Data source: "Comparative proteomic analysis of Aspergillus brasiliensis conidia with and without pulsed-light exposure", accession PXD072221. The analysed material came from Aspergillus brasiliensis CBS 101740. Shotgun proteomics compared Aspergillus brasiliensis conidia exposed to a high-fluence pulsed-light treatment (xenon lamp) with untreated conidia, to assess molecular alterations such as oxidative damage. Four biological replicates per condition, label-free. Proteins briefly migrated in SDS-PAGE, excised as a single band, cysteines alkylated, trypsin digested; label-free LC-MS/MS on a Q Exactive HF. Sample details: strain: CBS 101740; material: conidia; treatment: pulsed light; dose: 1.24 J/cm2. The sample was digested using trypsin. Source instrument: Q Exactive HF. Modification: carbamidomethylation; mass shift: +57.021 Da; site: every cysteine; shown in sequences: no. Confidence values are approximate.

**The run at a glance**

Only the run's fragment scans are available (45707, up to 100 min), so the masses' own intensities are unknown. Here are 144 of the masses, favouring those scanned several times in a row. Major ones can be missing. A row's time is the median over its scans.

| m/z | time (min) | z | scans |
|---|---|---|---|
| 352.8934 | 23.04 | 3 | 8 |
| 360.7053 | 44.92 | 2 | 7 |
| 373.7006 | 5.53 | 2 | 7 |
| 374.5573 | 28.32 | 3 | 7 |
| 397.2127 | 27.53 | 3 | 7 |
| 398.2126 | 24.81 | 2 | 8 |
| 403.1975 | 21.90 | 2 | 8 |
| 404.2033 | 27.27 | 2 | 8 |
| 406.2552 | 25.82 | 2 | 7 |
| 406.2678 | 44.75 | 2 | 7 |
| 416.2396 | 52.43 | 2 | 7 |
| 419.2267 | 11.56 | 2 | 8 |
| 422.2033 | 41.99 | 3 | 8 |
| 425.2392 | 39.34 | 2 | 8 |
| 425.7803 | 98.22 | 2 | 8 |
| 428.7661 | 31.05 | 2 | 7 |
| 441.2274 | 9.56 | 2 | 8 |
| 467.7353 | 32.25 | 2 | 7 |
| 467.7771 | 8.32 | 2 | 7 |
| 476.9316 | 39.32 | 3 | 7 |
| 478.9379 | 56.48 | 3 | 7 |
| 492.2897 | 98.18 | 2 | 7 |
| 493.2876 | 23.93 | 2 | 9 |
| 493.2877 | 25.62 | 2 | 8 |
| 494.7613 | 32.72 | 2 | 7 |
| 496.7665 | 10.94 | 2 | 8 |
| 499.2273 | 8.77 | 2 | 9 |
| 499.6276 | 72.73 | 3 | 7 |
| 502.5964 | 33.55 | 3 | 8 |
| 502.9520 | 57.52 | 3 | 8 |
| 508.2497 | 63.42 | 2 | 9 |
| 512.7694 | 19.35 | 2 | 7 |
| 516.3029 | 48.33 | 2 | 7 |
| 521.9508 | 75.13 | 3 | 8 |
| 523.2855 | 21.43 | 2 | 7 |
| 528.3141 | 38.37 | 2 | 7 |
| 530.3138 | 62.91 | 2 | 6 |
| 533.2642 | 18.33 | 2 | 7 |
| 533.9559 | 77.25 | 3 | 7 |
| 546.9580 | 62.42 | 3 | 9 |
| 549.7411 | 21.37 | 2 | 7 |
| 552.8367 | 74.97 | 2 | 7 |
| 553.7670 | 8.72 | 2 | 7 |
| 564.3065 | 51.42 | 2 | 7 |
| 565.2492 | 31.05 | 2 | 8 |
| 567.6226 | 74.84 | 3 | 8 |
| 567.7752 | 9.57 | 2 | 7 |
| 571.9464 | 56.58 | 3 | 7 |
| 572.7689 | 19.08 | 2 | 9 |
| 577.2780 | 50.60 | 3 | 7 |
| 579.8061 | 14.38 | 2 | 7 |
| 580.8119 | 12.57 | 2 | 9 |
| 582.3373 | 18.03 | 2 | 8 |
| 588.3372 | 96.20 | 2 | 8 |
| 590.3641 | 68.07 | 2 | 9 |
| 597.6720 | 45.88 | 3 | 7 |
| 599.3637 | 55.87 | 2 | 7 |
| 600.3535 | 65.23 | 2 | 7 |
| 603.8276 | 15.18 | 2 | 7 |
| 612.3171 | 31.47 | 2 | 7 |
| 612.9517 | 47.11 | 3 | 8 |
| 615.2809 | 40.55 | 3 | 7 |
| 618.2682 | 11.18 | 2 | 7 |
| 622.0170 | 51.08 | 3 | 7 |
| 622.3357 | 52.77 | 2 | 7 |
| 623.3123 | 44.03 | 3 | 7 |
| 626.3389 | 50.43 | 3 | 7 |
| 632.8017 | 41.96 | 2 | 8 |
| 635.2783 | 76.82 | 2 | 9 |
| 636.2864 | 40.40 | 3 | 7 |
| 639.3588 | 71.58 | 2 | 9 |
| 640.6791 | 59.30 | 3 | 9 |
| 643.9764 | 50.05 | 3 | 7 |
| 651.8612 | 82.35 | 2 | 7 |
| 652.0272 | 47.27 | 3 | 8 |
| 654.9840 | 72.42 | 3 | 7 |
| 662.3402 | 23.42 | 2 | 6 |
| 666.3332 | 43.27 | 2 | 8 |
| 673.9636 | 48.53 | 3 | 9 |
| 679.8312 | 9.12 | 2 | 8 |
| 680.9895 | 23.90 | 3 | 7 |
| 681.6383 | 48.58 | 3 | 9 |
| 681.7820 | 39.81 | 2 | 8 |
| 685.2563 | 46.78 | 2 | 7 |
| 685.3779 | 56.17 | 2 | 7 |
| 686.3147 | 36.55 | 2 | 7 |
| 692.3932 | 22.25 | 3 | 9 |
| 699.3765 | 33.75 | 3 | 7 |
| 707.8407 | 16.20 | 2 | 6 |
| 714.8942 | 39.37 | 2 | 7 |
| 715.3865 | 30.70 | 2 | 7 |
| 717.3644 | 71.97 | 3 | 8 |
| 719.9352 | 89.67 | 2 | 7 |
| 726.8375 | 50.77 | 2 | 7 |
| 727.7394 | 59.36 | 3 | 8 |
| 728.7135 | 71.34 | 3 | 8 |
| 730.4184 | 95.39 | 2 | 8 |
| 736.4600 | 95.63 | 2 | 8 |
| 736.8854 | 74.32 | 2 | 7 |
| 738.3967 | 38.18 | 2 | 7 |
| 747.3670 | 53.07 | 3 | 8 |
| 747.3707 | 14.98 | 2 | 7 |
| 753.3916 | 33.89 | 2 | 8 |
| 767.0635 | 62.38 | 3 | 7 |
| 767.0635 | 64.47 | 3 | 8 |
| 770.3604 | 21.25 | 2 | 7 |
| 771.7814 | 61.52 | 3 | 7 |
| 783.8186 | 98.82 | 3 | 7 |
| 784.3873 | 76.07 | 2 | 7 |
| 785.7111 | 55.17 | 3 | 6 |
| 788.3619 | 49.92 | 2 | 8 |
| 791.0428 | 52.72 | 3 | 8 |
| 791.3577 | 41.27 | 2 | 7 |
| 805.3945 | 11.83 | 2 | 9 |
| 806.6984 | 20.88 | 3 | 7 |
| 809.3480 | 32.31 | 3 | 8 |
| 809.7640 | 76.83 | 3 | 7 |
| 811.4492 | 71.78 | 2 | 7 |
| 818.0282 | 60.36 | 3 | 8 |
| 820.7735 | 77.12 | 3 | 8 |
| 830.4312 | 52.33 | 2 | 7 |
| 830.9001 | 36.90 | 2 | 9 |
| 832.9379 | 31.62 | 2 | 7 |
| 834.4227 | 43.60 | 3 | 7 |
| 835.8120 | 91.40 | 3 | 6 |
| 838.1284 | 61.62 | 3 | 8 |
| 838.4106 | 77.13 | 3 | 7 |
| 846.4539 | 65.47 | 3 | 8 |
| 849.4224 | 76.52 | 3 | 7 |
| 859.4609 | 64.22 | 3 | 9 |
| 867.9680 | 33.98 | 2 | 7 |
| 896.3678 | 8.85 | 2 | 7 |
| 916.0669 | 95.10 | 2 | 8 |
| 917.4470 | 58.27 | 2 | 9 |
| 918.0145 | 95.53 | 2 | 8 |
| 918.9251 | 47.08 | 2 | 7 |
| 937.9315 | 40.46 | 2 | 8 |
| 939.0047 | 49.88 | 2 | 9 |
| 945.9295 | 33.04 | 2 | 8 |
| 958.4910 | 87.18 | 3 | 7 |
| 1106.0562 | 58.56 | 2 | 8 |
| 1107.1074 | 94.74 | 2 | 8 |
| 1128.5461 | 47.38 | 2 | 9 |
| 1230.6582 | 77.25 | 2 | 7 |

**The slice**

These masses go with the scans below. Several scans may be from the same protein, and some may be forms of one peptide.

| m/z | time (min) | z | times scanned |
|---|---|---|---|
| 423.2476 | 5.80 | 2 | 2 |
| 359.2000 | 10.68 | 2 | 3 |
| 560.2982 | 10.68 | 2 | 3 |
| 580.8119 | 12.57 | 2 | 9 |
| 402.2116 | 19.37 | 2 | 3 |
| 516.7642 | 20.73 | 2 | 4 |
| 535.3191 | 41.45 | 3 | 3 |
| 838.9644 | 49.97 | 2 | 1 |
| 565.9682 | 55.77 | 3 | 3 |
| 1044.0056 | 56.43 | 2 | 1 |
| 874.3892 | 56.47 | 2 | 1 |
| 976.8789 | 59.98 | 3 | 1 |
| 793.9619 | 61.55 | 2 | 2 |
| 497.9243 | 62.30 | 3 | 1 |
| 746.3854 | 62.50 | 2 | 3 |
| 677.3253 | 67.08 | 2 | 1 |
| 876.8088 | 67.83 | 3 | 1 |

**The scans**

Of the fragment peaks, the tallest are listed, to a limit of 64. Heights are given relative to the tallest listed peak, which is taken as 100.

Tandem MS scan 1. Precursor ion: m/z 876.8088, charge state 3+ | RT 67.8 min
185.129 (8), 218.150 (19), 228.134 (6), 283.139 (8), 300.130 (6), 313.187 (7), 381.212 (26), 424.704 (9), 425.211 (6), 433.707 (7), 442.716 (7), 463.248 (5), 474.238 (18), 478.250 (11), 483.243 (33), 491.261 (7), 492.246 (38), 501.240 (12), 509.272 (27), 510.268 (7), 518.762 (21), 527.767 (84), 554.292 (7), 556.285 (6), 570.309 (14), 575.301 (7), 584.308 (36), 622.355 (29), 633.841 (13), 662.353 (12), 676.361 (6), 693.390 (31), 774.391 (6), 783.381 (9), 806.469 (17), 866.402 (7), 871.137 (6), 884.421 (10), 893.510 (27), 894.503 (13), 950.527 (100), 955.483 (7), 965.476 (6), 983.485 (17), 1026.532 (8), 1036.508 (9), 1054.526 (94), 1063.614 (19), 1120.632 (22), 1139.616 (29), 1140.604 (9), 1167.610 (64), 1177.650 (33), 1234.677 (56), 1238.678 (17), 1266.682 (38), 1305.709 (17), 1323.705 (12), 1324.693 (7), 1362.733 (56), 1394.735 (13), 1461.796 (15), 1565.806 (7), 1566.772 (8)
Matched peaks:
ion	m/z
int AI	185.13
y2	218.15
int VGA	228.13
int PGQ	283.14
int ALQ	313.19
y3	381.21
b9-18^2+	433.71
b9^2+	442.72
b10-18^2+	483.24
y4-18	491.26
b10^2+	492.25
b5	501.24
y4	509.27
b11-18^2+	518.76
b11^2+	527.77
int PGQTVA	554.29
b12-18^2+	575.30
b12^2+	584.31
y5	622.36
b13^2+	633.84
b14^2+	662.35
y6-17	676.36
y6	693.39
b18-18^2+	774.39
b8	783.38
y7	806.47
b9-18	866.40
prec-17^3+	871.14
b9	884.42
y8	893.51
y9	950.53
b10-18	965.48
b10	983.49
a11	1026.53
b11-18	1036.51
b11	1054.53
y10	1063.61
y11	1120.63
a12	1139.62
b12	1167.61
y12	1177.65
y13	1234.68
a13	1238.68
b13	1266.68
y14	1305.71
b14	1323.71
y15	1362.73
b15	1394.74
y16	1461.80
b18	1565.81
Proposed peptides: {"ESGARPGQTVAIVGAGGGLGSLALQYAK": "99%"}
From: alcohol dehydrogenase (ASPBRDRAFT_58052, A0A1L9UAX2)

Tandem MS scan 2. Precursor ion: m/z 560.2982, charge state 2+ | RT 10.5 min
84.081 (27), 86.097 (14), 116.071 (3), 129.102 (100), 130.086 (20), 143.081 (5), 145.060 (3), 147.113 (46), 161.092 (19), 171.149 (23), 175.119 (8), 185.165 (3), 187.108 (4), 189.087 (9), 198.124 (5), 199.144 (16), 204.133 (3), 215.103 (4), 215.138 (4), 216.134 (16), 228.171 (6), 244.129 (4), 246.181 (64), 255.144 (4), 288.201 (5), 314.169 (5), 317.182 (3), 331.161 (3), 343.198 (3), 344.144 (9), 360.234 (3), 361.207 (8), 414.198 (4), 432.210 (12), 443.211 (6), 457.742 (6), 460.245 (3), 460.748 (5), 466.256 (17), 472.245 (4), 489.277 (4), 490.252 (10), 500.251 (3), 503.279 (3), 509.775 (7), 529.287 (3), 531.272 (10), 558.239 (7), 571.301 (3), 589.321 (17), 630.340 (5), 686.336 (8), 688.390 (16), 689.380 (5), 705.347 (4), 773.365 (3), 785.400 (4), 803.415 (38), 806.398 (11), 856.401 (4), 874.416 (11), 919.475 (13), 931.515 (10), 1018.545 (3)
Matched peaks:
ion	m/z
imm K-17	84.08
y1-18	129.10
y1-17	130.09
y1	147.11
a2	161.09
int VV-28	171.15
int DV-28	187.11
b2	189.09
int SK-18	198.12
int VV	199.14
int DV	215.10
int SK	216.13
y2-18	228.17
int KD	244.13
y2	246.18
int DVV	314.17
b3	317.18
int SKD	331.16
y3-18	343.20
int VED	344.14
y3	361.21
b4-18	414.20
b4	432.21
int DVVE	443.21
y8-17^2+	457.74
y8^2+	466.26
y4-18	472.25
y4	490.25
a5	503.28
y9^2+	509.78
b5	531.27
y5-18	571.30
y5	589.32
b6	630.34
y6	688.39
y7-18	785.40
y7	803.42
b8-18	856.40
b8	874.42
y8	931.52
y9	1018.55
Proposed peptides: {"TSKDVVEDVK": "99%"}
From: alcohol dehydrogenase (ASPBRDRAFT_58052, A0A1L9UAX2)

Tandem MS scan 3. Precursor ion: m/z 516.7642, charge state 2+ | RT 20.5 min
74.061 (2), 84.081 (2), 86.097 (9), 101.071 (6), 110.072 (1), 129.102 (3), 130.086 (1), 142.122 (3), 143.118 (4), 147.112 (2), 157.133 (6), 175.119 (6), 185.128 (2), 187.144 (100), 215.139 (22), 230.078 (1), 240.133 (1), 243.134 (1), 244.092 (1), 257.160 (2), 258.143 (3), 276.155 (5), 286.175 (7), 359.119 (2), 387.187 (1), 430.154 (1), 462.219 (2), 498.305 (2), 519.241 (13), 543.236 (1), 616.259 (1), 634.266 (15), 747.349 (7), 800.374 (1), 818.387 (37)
Matched peaks:
ion	m/z
a1	74.06
imm K-17	84.08
imm L/I	86.10
y1-18	129.10
y1-17	130.09
y1	147.11
int IA-28	157.13
int IA	185.13
a2	187.14
b2	215.14
int DGG	230.08
int GGE	244.09
y2-18	258.14
y2	276.16
b3	286.18
int DGGE	359.12
y3-18	387.19
y4	462.22
y5	519.24
y6-18	616.26
y6	634.27
y7	747.35
y8-18	800.37
y8	818.39
Proposed peptides: {"TIAIDGGEEK": "99%"}
From: alcohol dehydrogenase (ASPBRDRAFT_58052, A0A1L9UAX2)

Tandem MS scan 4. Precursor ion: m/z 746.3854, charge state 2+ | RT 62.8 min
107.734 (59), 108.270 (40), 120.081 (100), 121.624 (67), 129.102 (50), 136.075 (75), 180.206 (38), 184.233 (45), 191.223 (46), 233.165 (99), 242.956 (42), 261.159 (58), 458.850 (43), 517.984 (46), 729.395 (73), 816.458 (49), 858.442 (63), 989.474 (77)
Matched peaks:
ion	m/z
imm F	120.08
a2	233.17
b2	261.16
y7	729.40
y8	858.44
y9	989.47
Proposed peptides: {"IFELMEQGQIAGR": "90%"}
From: alcohol dehydrogenase (ASPBRDRAFT_58052, A0A1L9UAX2)

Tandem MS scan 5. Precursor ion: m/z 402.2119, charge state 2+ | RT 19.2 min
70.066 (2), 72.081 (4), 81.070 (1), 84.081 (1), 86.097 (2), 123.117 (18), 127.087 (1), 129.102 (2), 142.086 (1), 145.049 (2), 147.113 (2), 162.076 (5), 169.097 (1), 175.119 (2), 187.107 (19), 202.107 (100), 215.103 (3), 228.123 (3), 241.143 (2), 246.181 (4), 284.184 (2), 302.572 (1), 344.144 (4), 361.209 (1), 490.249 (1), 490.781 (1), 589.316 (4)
Compared with scan 2, the neutral mass is about 316.17 Da lighter. The peaks in common include that scan's y1, y2, y3, y4 and y5. Moved by the same mass: scan 2's b5 to 215.10 (b2 here).
Matched peaks:
ion	m/z
imm V	72.08
imm K-17	84.08
y1-18	129.10
y1	147.11
a2	187.11
b2	215.10
y2	246.18
int VED	344.14
y3	361.21
y4	490.25
y5	589.32
Proposed peptides: {"DVVEDVK": "90%"}
From: alcohol dehydrogenase (ASPBRDRAFT_58052, A0A1L9UAX2)

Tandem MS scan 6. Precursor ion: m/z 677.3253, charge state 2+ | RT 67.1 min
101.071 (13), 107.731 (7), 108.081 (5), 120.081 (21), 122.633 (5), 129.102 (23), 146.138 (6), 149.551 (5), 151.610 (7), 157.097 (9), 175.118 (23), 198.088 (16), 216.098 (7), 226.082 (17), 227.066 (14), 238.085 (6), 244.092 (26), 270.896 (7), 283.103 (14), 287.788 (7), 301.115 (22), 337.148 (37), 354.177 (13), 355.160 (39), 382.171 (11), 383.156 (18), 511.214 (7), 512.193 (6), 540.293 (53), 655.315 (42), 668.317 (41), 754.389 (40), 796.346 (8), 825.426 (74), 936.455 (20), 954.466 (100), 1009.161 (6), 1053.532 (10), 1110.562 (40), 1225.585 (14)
Matched peaks:
ion	m/z
a1	101.07
imm F	120.08
int GV-28	129.10
int GV	157.10
y1	175.12
a2	216.10
b2-18	226.08
b2-17	227.07
b2	244.09
b3-18	283.10
b3	301.12
b4-18	382.17
b4-17	383.16
b5-18	511.21
b5-17	512.19
y4	540.29
y5	655.32
prec-18^2+	668.32
y6	754.39
b8-18	796.35
y7	825.43
y8-18	936.46
y8	954.47
y9	1053.53
y10	1110.56
y11	1225.59
Proposed peptides: {"QDGVEAVDFFAR": "99%"}
From: alcohol dehydrogenase (ASPBRDRAFT_58052, A0A1L9UAX2)

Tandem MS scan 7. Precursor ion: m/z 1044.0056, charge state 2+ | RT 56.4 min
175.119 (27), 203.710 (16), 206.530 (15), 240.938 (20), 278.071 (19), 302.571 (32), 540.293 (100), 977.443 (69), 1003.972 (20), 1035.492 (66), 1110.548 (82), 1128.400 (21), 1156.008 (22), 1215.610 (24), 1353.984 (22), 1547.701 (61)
Relative to scan 6, the neutral mass is about 733.36 Da heavier. Recurring here: scan 6's y1, y4 and y10. Moved by the same mass: scan 6's b2 to 977.44 (b9 here).
Matched peaks:
ion	m/z
y1	175.12
y4	540.29
b9	977.44
prec-17^2+	1035.49
y10	1110.55
b15	1547.70
Proposed peptides: {"GSYVGNRQDGVEAVDFFAR": "60%"}
From: alcohol dehydrogenase (ASPBRDRAFT_58052, A0A1L9UAX2), if the peptide is right

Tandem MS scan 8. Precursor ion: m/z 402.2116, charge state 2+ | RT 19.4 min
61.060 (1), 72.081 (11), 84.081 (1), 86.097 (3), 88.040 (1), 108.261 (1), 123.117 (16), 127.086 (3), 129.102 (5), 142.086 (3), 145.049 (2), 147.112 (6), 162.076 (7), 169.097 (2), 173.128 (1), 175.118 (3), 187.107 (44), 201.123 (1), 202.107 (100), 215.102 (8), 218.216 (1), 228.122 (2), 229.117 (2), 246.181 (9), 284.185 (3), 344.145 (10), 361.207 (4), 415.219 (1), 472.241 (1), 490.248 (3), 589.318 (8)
The same precursor as scan 5 and at about the same time. Recurring here: scan 5's b2, y1, y2, y3, y4 and y5.
Matched peaks:
ion	m/z
imm V	72.08
imm K-17	84.08
a1	88.04
y1-18	129.10
y1	147.11
a2	187.11
b2	215.10
y2	246.18
int VED	344.15
y3	361.21
y4-18	472.24
y4	490.25
y5	589.32
Proposed peptides: {"DVVEDVK": "95%"}
From: alcohol dehydrogenase (ASPBRDRAFT_58052, A0A1L9UAX2)

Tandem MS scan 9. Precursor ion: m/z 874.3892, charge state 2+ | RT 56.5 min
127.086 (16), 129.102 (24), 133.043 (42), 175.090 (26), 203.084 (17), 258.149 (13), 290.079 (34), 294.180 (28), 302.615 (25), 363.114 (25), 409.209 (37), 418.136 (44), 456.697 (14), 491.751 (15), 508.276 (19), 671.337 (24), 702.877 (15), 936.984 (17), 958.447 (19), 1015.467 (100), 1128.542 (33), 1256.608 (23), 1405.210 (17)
Matched peaks:
ion	m/z
y1-18	129.10
imm C(cam)	133.04
a2	175.09
b2	203.08
int CE	290.08
y2	294.18
b3	363.11
y3	409.21
int CEQ	418.14
y4	508.28
y5	671.34
y8	958.45
y9	1015.47
y10	1128.54
y11	1256.61
Proposed peptides: {"AMCEQLGSEAYVDFK": "99%"}
From: alcohol dehydrogenase (ASPBRDRAFT_58052, A0A1L9UAX2)

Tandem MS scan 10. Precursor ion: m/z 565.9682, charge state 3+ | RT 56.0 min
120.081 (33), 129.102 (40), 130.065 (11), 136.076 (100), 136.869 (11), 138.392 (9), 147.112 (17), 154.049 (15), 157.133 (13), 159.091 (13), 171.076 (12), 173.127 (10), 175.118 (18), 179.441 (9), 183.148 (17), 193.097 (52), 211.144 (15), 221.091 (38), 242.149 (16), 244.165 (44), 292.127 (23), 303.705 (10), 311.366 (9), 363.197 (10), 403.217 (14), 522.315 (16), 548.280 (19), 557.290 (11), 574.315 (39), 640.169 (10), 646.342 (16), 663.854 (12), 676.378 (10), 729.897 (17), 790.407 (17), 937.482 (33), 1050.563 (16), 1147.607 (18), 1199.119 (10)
Matched peaks:
ion	m/z
imm F	120.08
imm Y	136.08
y1	175.12
int PL-28	183.15
a2	193.10
int PL	211.14
b2	221.09
int ALG	242.15
b3	292.13
y4	548.28
y9^2+	574.32
y11^2+	646.34
y5	676.38
y13-17^2+	729.90
y6	790.41
y7	937.48
y8	1050.56
y9	1147.61
Proposed peptides: {"GYALGSPLFNKPEFR": "99%"}
From: Glucose-methanol-choline oxidoreductase N-terminal domain-containing protein (ASPBRDRAFT_37016, A0A1L9V1G5)

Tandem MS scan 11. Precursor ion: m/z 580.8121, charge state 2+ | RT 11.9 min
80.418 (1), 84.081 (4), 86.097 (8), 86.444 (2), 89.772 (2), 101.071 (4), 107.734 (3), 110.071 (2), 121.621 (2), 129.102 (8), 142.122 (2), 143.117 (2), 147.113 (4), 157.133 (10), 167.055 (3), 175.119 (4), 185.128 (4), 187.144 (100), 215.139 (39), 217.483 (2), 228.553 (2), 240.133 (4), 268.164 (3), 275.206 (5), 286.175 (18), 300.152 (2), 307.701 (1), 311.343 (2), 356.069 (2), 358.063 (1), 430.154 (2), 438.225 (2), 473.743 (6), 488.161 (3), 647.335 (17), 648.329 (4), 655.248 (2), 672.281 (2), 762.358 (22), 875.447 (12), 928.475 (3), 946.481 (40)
Against scan 3, this peptide measures about 128.10 Da heavier. Shared peaks include that scan's b2, b3 and y1. Shifted by that mass: that scan's y5 to 647.34 (y6 here), y6 to 762.36 (y7 here), y7 to 875.45 (y8 here), y8 to 946.48 (y9 here).
Matched peaks:
ion	m/z
imm K-17	84.08
imm L/I	86.10
y1-18	129.10
y1	147.11
int IA-28	157.13
int IA	185.13
a2	187.14
b2	215.14
b3-18	268.16
y2	275.21
b3	286.18
int AID	300.15
y8^2+	438.23
y9^2+	473.74
y6	647.34
y7	762.36
y8	875.45
y9-18	928.48
y9	946.48
Proposed peptides: {"TIAIDGGEEKK": "99%"}
From: alcohol dehydrogenase (ASPBRDRAFT_58052, A0A1L9UAX2)

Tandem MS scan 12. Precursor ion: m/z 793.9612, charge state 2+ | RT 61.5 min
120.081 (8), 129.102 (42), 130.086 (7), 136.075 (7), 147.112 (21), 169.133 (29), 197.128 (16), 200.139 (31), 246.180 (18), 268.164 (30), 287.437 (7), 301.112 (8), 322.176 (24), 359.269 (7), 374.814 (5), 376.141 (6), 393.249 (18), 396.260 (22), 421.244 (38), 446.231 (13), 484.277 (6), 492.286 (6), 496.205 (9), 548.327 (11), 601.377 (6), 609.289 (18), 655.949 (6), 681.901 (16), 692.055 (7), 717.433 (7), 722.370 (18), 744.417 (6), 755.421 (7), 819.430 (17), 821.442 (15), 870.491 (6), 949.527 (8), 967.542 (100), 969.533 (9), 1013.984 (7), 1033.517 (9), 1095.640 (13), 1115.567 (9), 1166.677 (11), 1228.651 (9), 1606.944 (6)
Matched peaks:
ion	m/z
y1-18	129.10
y1-17	130.09
y1	147.11
a2	197.13
int AK	200.14
y2	246.18
int PVA	268.16
b3	322.18
y3	359.27
a4	393.25
int PVAK	396.26
b4	421.24
y9^2+	484.28
b5	492.29
int PGPDE	496.21
y10^2+	548.33
int PGPDEI	609.29
y13^2+	681.90
b7	717.43
y8	870.49
y9-18	949.53
y9	967.54
y10	1095.64
b11	1115.57
y11	1166.68
b12	1228.65
Proposed peptides: {"(-17.03)-QIPVAKPGPDEILVK": "99%"}
From: alcohol dehydrogenase (ASPBRDRAFT_58052, A0A1L9UAX2)
Probable second peptide in the scan: DGQAAIDVPSLEM(+15.99)VK, 2+, precursor 794.90. Ions: b3 301.11, y6 722.37, y7 819.43, y9 1033.52

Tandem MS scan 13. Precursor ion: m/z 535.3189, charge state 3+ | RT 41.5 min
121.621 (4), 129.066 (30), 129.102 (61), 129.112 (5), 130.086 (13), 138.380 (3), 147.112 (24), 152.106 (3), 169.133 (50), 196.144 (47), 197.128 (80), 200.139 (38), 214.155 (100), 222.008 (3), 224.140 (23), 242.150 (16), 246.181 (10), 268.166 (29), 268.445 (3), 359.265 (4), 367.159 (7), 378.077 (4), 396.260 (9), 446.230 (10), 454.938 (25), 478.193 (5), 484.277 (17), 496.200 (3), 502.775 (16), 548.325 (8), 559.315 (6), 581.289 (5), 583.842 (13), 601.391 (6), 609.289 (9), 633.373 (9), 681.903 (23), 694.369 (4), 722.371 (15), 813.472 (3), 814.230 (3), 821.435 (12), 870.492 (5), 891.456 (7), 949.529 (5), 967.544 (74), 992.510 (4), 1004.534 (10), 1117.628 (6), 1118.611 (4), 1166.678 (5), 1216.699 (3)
Against scan 12, this peptide measures about 17.03 Da heavier. The peaks in common include that scan's y2, y3, y8, y9, y9^2+, y10^2+, y11 and y13^2+.
Matched peaks:
ion	m/z
y1-18	129.10
y1-17	130.09
y1	147.11
int PV-28	169.13
int PV	197.13
int AK	200.14
a2	214.16
b2-18	224.14
b2	242.15
y2	246.18
int PVA	268.17
y3	359.27
int PGPD	367.16
int PVAK	396.26
y13^3+	454.94
y9^2+	484.28
int PGPDE	496.20
y10^2+	548.33
y11^2+	583.84
y5	601.39
int PGPDEI	609.29
y12^2+	633.37
y13^2+	681.90
y7	813.47
y8	870.49
y9-18	949.53
y9	967.54
y11	1166.68
Proposed peptides: {"QIPVAKPGPDEILVK": "99%"}
From: alcohol dehydrogenase (ASPBRDRAFT_58052, A0A1L9UAX2)

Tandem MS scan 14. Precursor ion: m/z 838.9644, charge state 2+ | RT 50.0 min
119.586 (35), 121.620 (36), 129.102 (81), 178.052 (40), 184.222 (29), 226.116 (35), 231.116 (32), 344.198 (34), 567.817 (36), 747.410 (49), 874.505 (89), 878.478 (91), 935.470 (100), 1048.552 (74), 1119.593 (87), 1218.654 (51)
Matched peaks:
ion	m/z
int PAG	226.12
y7	747.41
y9	935.47
y10	1048.55
y11	1119.59
y12	1218.65
Proposed peptides: {"SKGSVVAIGMPAGAYLR": "90%"}
From: alcohol dehydrogenase (ASPBRDRAFT_58052, A0A1L9UAX2)

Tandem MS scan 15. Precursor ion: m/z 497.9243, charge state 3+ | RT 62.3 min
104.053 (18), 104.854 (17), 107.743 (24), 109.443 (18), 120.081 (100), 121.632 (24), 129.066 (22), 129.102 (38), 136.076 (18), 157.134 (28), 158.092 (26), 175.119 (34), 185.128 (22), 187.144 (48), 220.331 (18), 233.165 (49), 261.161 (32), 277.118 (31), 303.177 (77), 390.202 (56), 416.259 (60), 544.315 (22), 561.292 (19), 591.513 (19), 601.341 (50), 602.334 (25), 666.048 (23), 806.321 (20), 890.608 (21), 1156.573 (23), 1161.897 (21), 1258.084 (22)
Matched peaks:
ion	m/z
imm M	104.05
imm F	120.08
int AG	129.07
int IA-28	157.13
y1-17	158.09
y1	175.12
int IA	185.13
a2	233.17
b2	261.16
int FE	277.12
y3	303.18
b3	390.20
y4	416.26
y5	544.32
y6	601.34
Proposed peptides: {"IFELMEQGQIAGR": "99%"}
From: alcohol dehydrogenase (ASPBRDRAFT_58052, A0A1L9UAX2)

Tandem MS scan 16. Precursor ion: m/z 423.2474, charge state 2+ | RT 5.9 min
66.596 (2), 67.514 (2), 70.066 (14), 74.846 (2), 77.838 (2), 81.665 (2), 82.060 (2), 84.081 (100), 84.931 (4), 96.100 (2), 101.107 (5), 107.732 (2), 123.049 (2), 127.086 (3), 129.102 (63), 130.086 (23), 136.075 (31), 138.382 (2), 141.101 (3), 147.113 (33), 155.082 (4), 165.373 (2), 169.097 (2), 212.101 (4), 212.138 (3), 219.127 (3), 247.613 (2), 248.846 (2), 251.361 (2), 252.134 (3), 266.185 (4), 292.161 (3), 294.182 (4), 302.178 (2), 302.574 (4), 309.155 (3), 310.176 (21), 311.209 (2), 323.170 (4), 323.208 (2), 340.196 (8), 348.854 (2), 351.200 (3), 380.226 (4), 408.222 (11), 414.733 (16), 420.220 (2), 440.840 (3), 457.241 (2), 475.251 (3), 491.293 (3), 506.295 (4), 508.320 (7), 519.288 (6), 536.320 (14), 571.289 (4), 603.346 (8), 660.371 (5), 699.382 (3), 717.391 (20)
Matched peaks:
ion	m/z
imm P	70.07
imm K-17	84.08
a1	101.11
int GP-28	127.09
y1-18	129.10
y1-17	130.09
imm Y	136.08
y1	147.11
int GP	155.08
b2-17	169.10
int GGP	212.10
b5^2+	219.13
int GPP	252.13
int PPV	294.18
y5^2+	302.18
int GGPP	309.16
y2	310.18
b4-17	323.17
b4	340.20
int GPPV	351.20
prec-17^2+	414.73
b5-17	420.22
int PPVY	457.24
y4	506.30
a6	508.32
b6-17	519.29
b6	536.32
y5	603.35
y6	660.37
b7	699.38
y7	717.39
Proposed peptides: {"KGGPPVYK": "99%"}
From: alcohol dehydrogenase (ASPBRDRAFT_58052, A0A1L9UAX2)

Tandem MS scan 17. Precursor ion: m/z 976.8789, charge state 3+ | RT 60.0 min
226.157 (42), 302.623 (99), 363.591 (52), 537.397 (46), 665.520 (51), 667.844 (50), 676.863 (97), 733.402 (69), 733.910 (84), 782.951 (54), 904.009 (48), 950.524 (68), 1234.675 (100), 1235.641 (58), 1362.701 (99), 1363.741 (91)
Matched peaks:
ion	m/z
b14^2+	676.86
b15^2+	733.40
b15^2+ M+1	733.91
b16^2+	782.95
b20^2+	904.01
y9	950.52
y13	1234.68
Proposed peptides: {"GLKESGARPGQTVAIVGAGGGLGSLALQYAK at M+2": "60%"}
From: alcohol dehydrogenase (ASPBRDRAFT_58052, A0A1L9UAX2), if the peptide is right

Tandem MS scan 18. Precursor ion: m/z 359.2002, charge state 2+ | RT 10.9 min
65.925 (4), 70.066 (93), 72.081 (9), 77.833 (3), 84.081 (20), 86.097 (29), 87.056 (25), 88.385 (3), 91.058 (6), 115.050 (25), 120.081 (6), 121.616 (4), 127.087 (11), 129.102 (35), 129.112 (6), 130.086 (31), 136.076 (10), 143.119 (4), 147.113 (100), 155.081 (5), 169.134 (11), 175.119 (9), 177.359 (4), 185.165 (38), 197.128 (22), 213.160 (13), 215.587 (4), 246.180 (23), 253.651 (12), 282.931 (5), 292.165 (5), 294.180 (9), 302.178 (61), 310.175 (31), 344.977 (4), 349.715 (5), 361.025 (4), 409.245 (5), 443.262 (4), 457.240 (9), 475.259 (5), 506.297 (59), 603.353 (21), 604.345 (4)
Against scan 16, the neutral mass is about 128.09 Da lighter. Shared peaks include scan 16's y1, y2, y4, y5 and y5^2+.
Matched peaks:
ion	m/z
imm P	70.07
imm V	72.08
imm K-17	84.08
a2	87.06
b2	115.05
int GP-28	127.09
y1-18	129.10
y1-17	130.09
imm Y	136.08
y1	147.11
int GP	155.08
int PV-28	169.13
int PV	197.13
y4^2+	253.65
y2-18	292.17
int PPV	294.18
y5^2+	302.18
y2	310.18
y3	409.25
int PPVY	457.24
y4	506.30
y5	603.35
Proposed peptides: {"GGPPVYK": "99%"}
From: alcohol dehydrogenase (ASPBRDRAFT_58052, A0A1L9UAX2)

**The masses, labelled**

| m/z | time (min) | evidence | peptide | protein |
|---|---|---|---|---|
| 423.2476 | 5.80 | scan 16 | KGGPPVYK | alcohol dehydrogenase (A0A1L9UAX2) |
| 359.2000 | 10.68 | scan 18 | GGPPVYK | alcohol dehydrogenase (A0A1L9UAX2) |
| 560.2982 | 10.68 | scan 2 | TSKDVVEDVK | alcohol dehydrogenase (A0A1L9UAX2) |
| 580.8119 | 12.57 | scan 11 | TIAIDGGEEKK | alcohol dehydrogenase (A0A1L9UAX2) |
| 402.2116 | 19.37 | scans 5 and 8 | DVVEDVK | alcohol dehydrogenase (A0A1L9UAX2) |
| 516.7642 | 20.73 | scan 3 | TIAIDGGEEK | alcohol dehydrogenase (A0A1L9UAX2) |
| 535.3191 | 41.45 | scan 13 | QIPVAKPGPDEILVK | alcohol dehydrogenase (A0A1L9UAX2) |
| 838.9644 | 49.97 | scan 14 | SKGSVVAIGMPAGAYLR | alcohol dehydrogenase (A0A1L9UAX2) |
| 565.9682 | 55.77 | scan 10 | GYALGSPLFNKPEFR | Glucose-methanol-choline oxidoreductase N-terminal domain-containing protein (A0A1L9V1G5) |
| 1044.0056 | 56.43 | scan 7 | GSYVGNRQDGVEAVDFFAR (uncertain) | alcohol dehydrogenase (A0A1L9UAX2), if the peptide is right |
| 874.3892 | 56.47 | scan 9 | AMCEQLGSEAYVDFK | alcohol dehydrogenase (A0A1L9UAX2) |
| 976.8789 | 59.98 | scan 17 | GLKESGARPGQTVAIVGAGGGLGSLALQYAK at M+2 (uncertain) | alcohol dehydrogenase (A0A1L9UAX2), if the peptide is right |
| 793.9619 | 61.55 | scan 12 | (-17.03)-QIPVAKPGPDEILVK | alcohol dehydrogenase (A0A1L9UAX2) |
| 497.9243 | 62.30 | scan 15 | IFELMEQGQIAGR | alcohol dehydrogenase (A0A1L9UAX2) |
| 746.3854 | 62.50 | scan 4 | IFELMEQGQIAGR | alcohol dehydrogenase (A0A1L9UAX2) |
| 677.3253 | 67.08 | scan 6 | QDGVEAVDFFAR | alcohol dehydrogenase (A0A1L9UAX2) |
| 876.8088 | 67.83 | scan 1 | ESGARPGQTVAIVGAGGGLGSLALQYAK | alcohol dehydrogenase (A0A1L9UAX2) |

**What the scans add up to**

- Scans 1, 2, 3, 4, 5, 6, 8, 9, 11, 12, 13, 14, 15, 16 and 18: 12 peptides of alcohol dehydrogenase (ASPBRDRAFT_58052, A0A1L9UAX2). These scans cover residues 15-37, 165-192, 198-233, 264-280, 302-313 and 331-343 of its 350 residues. Scans 7 and 17 may belong here too.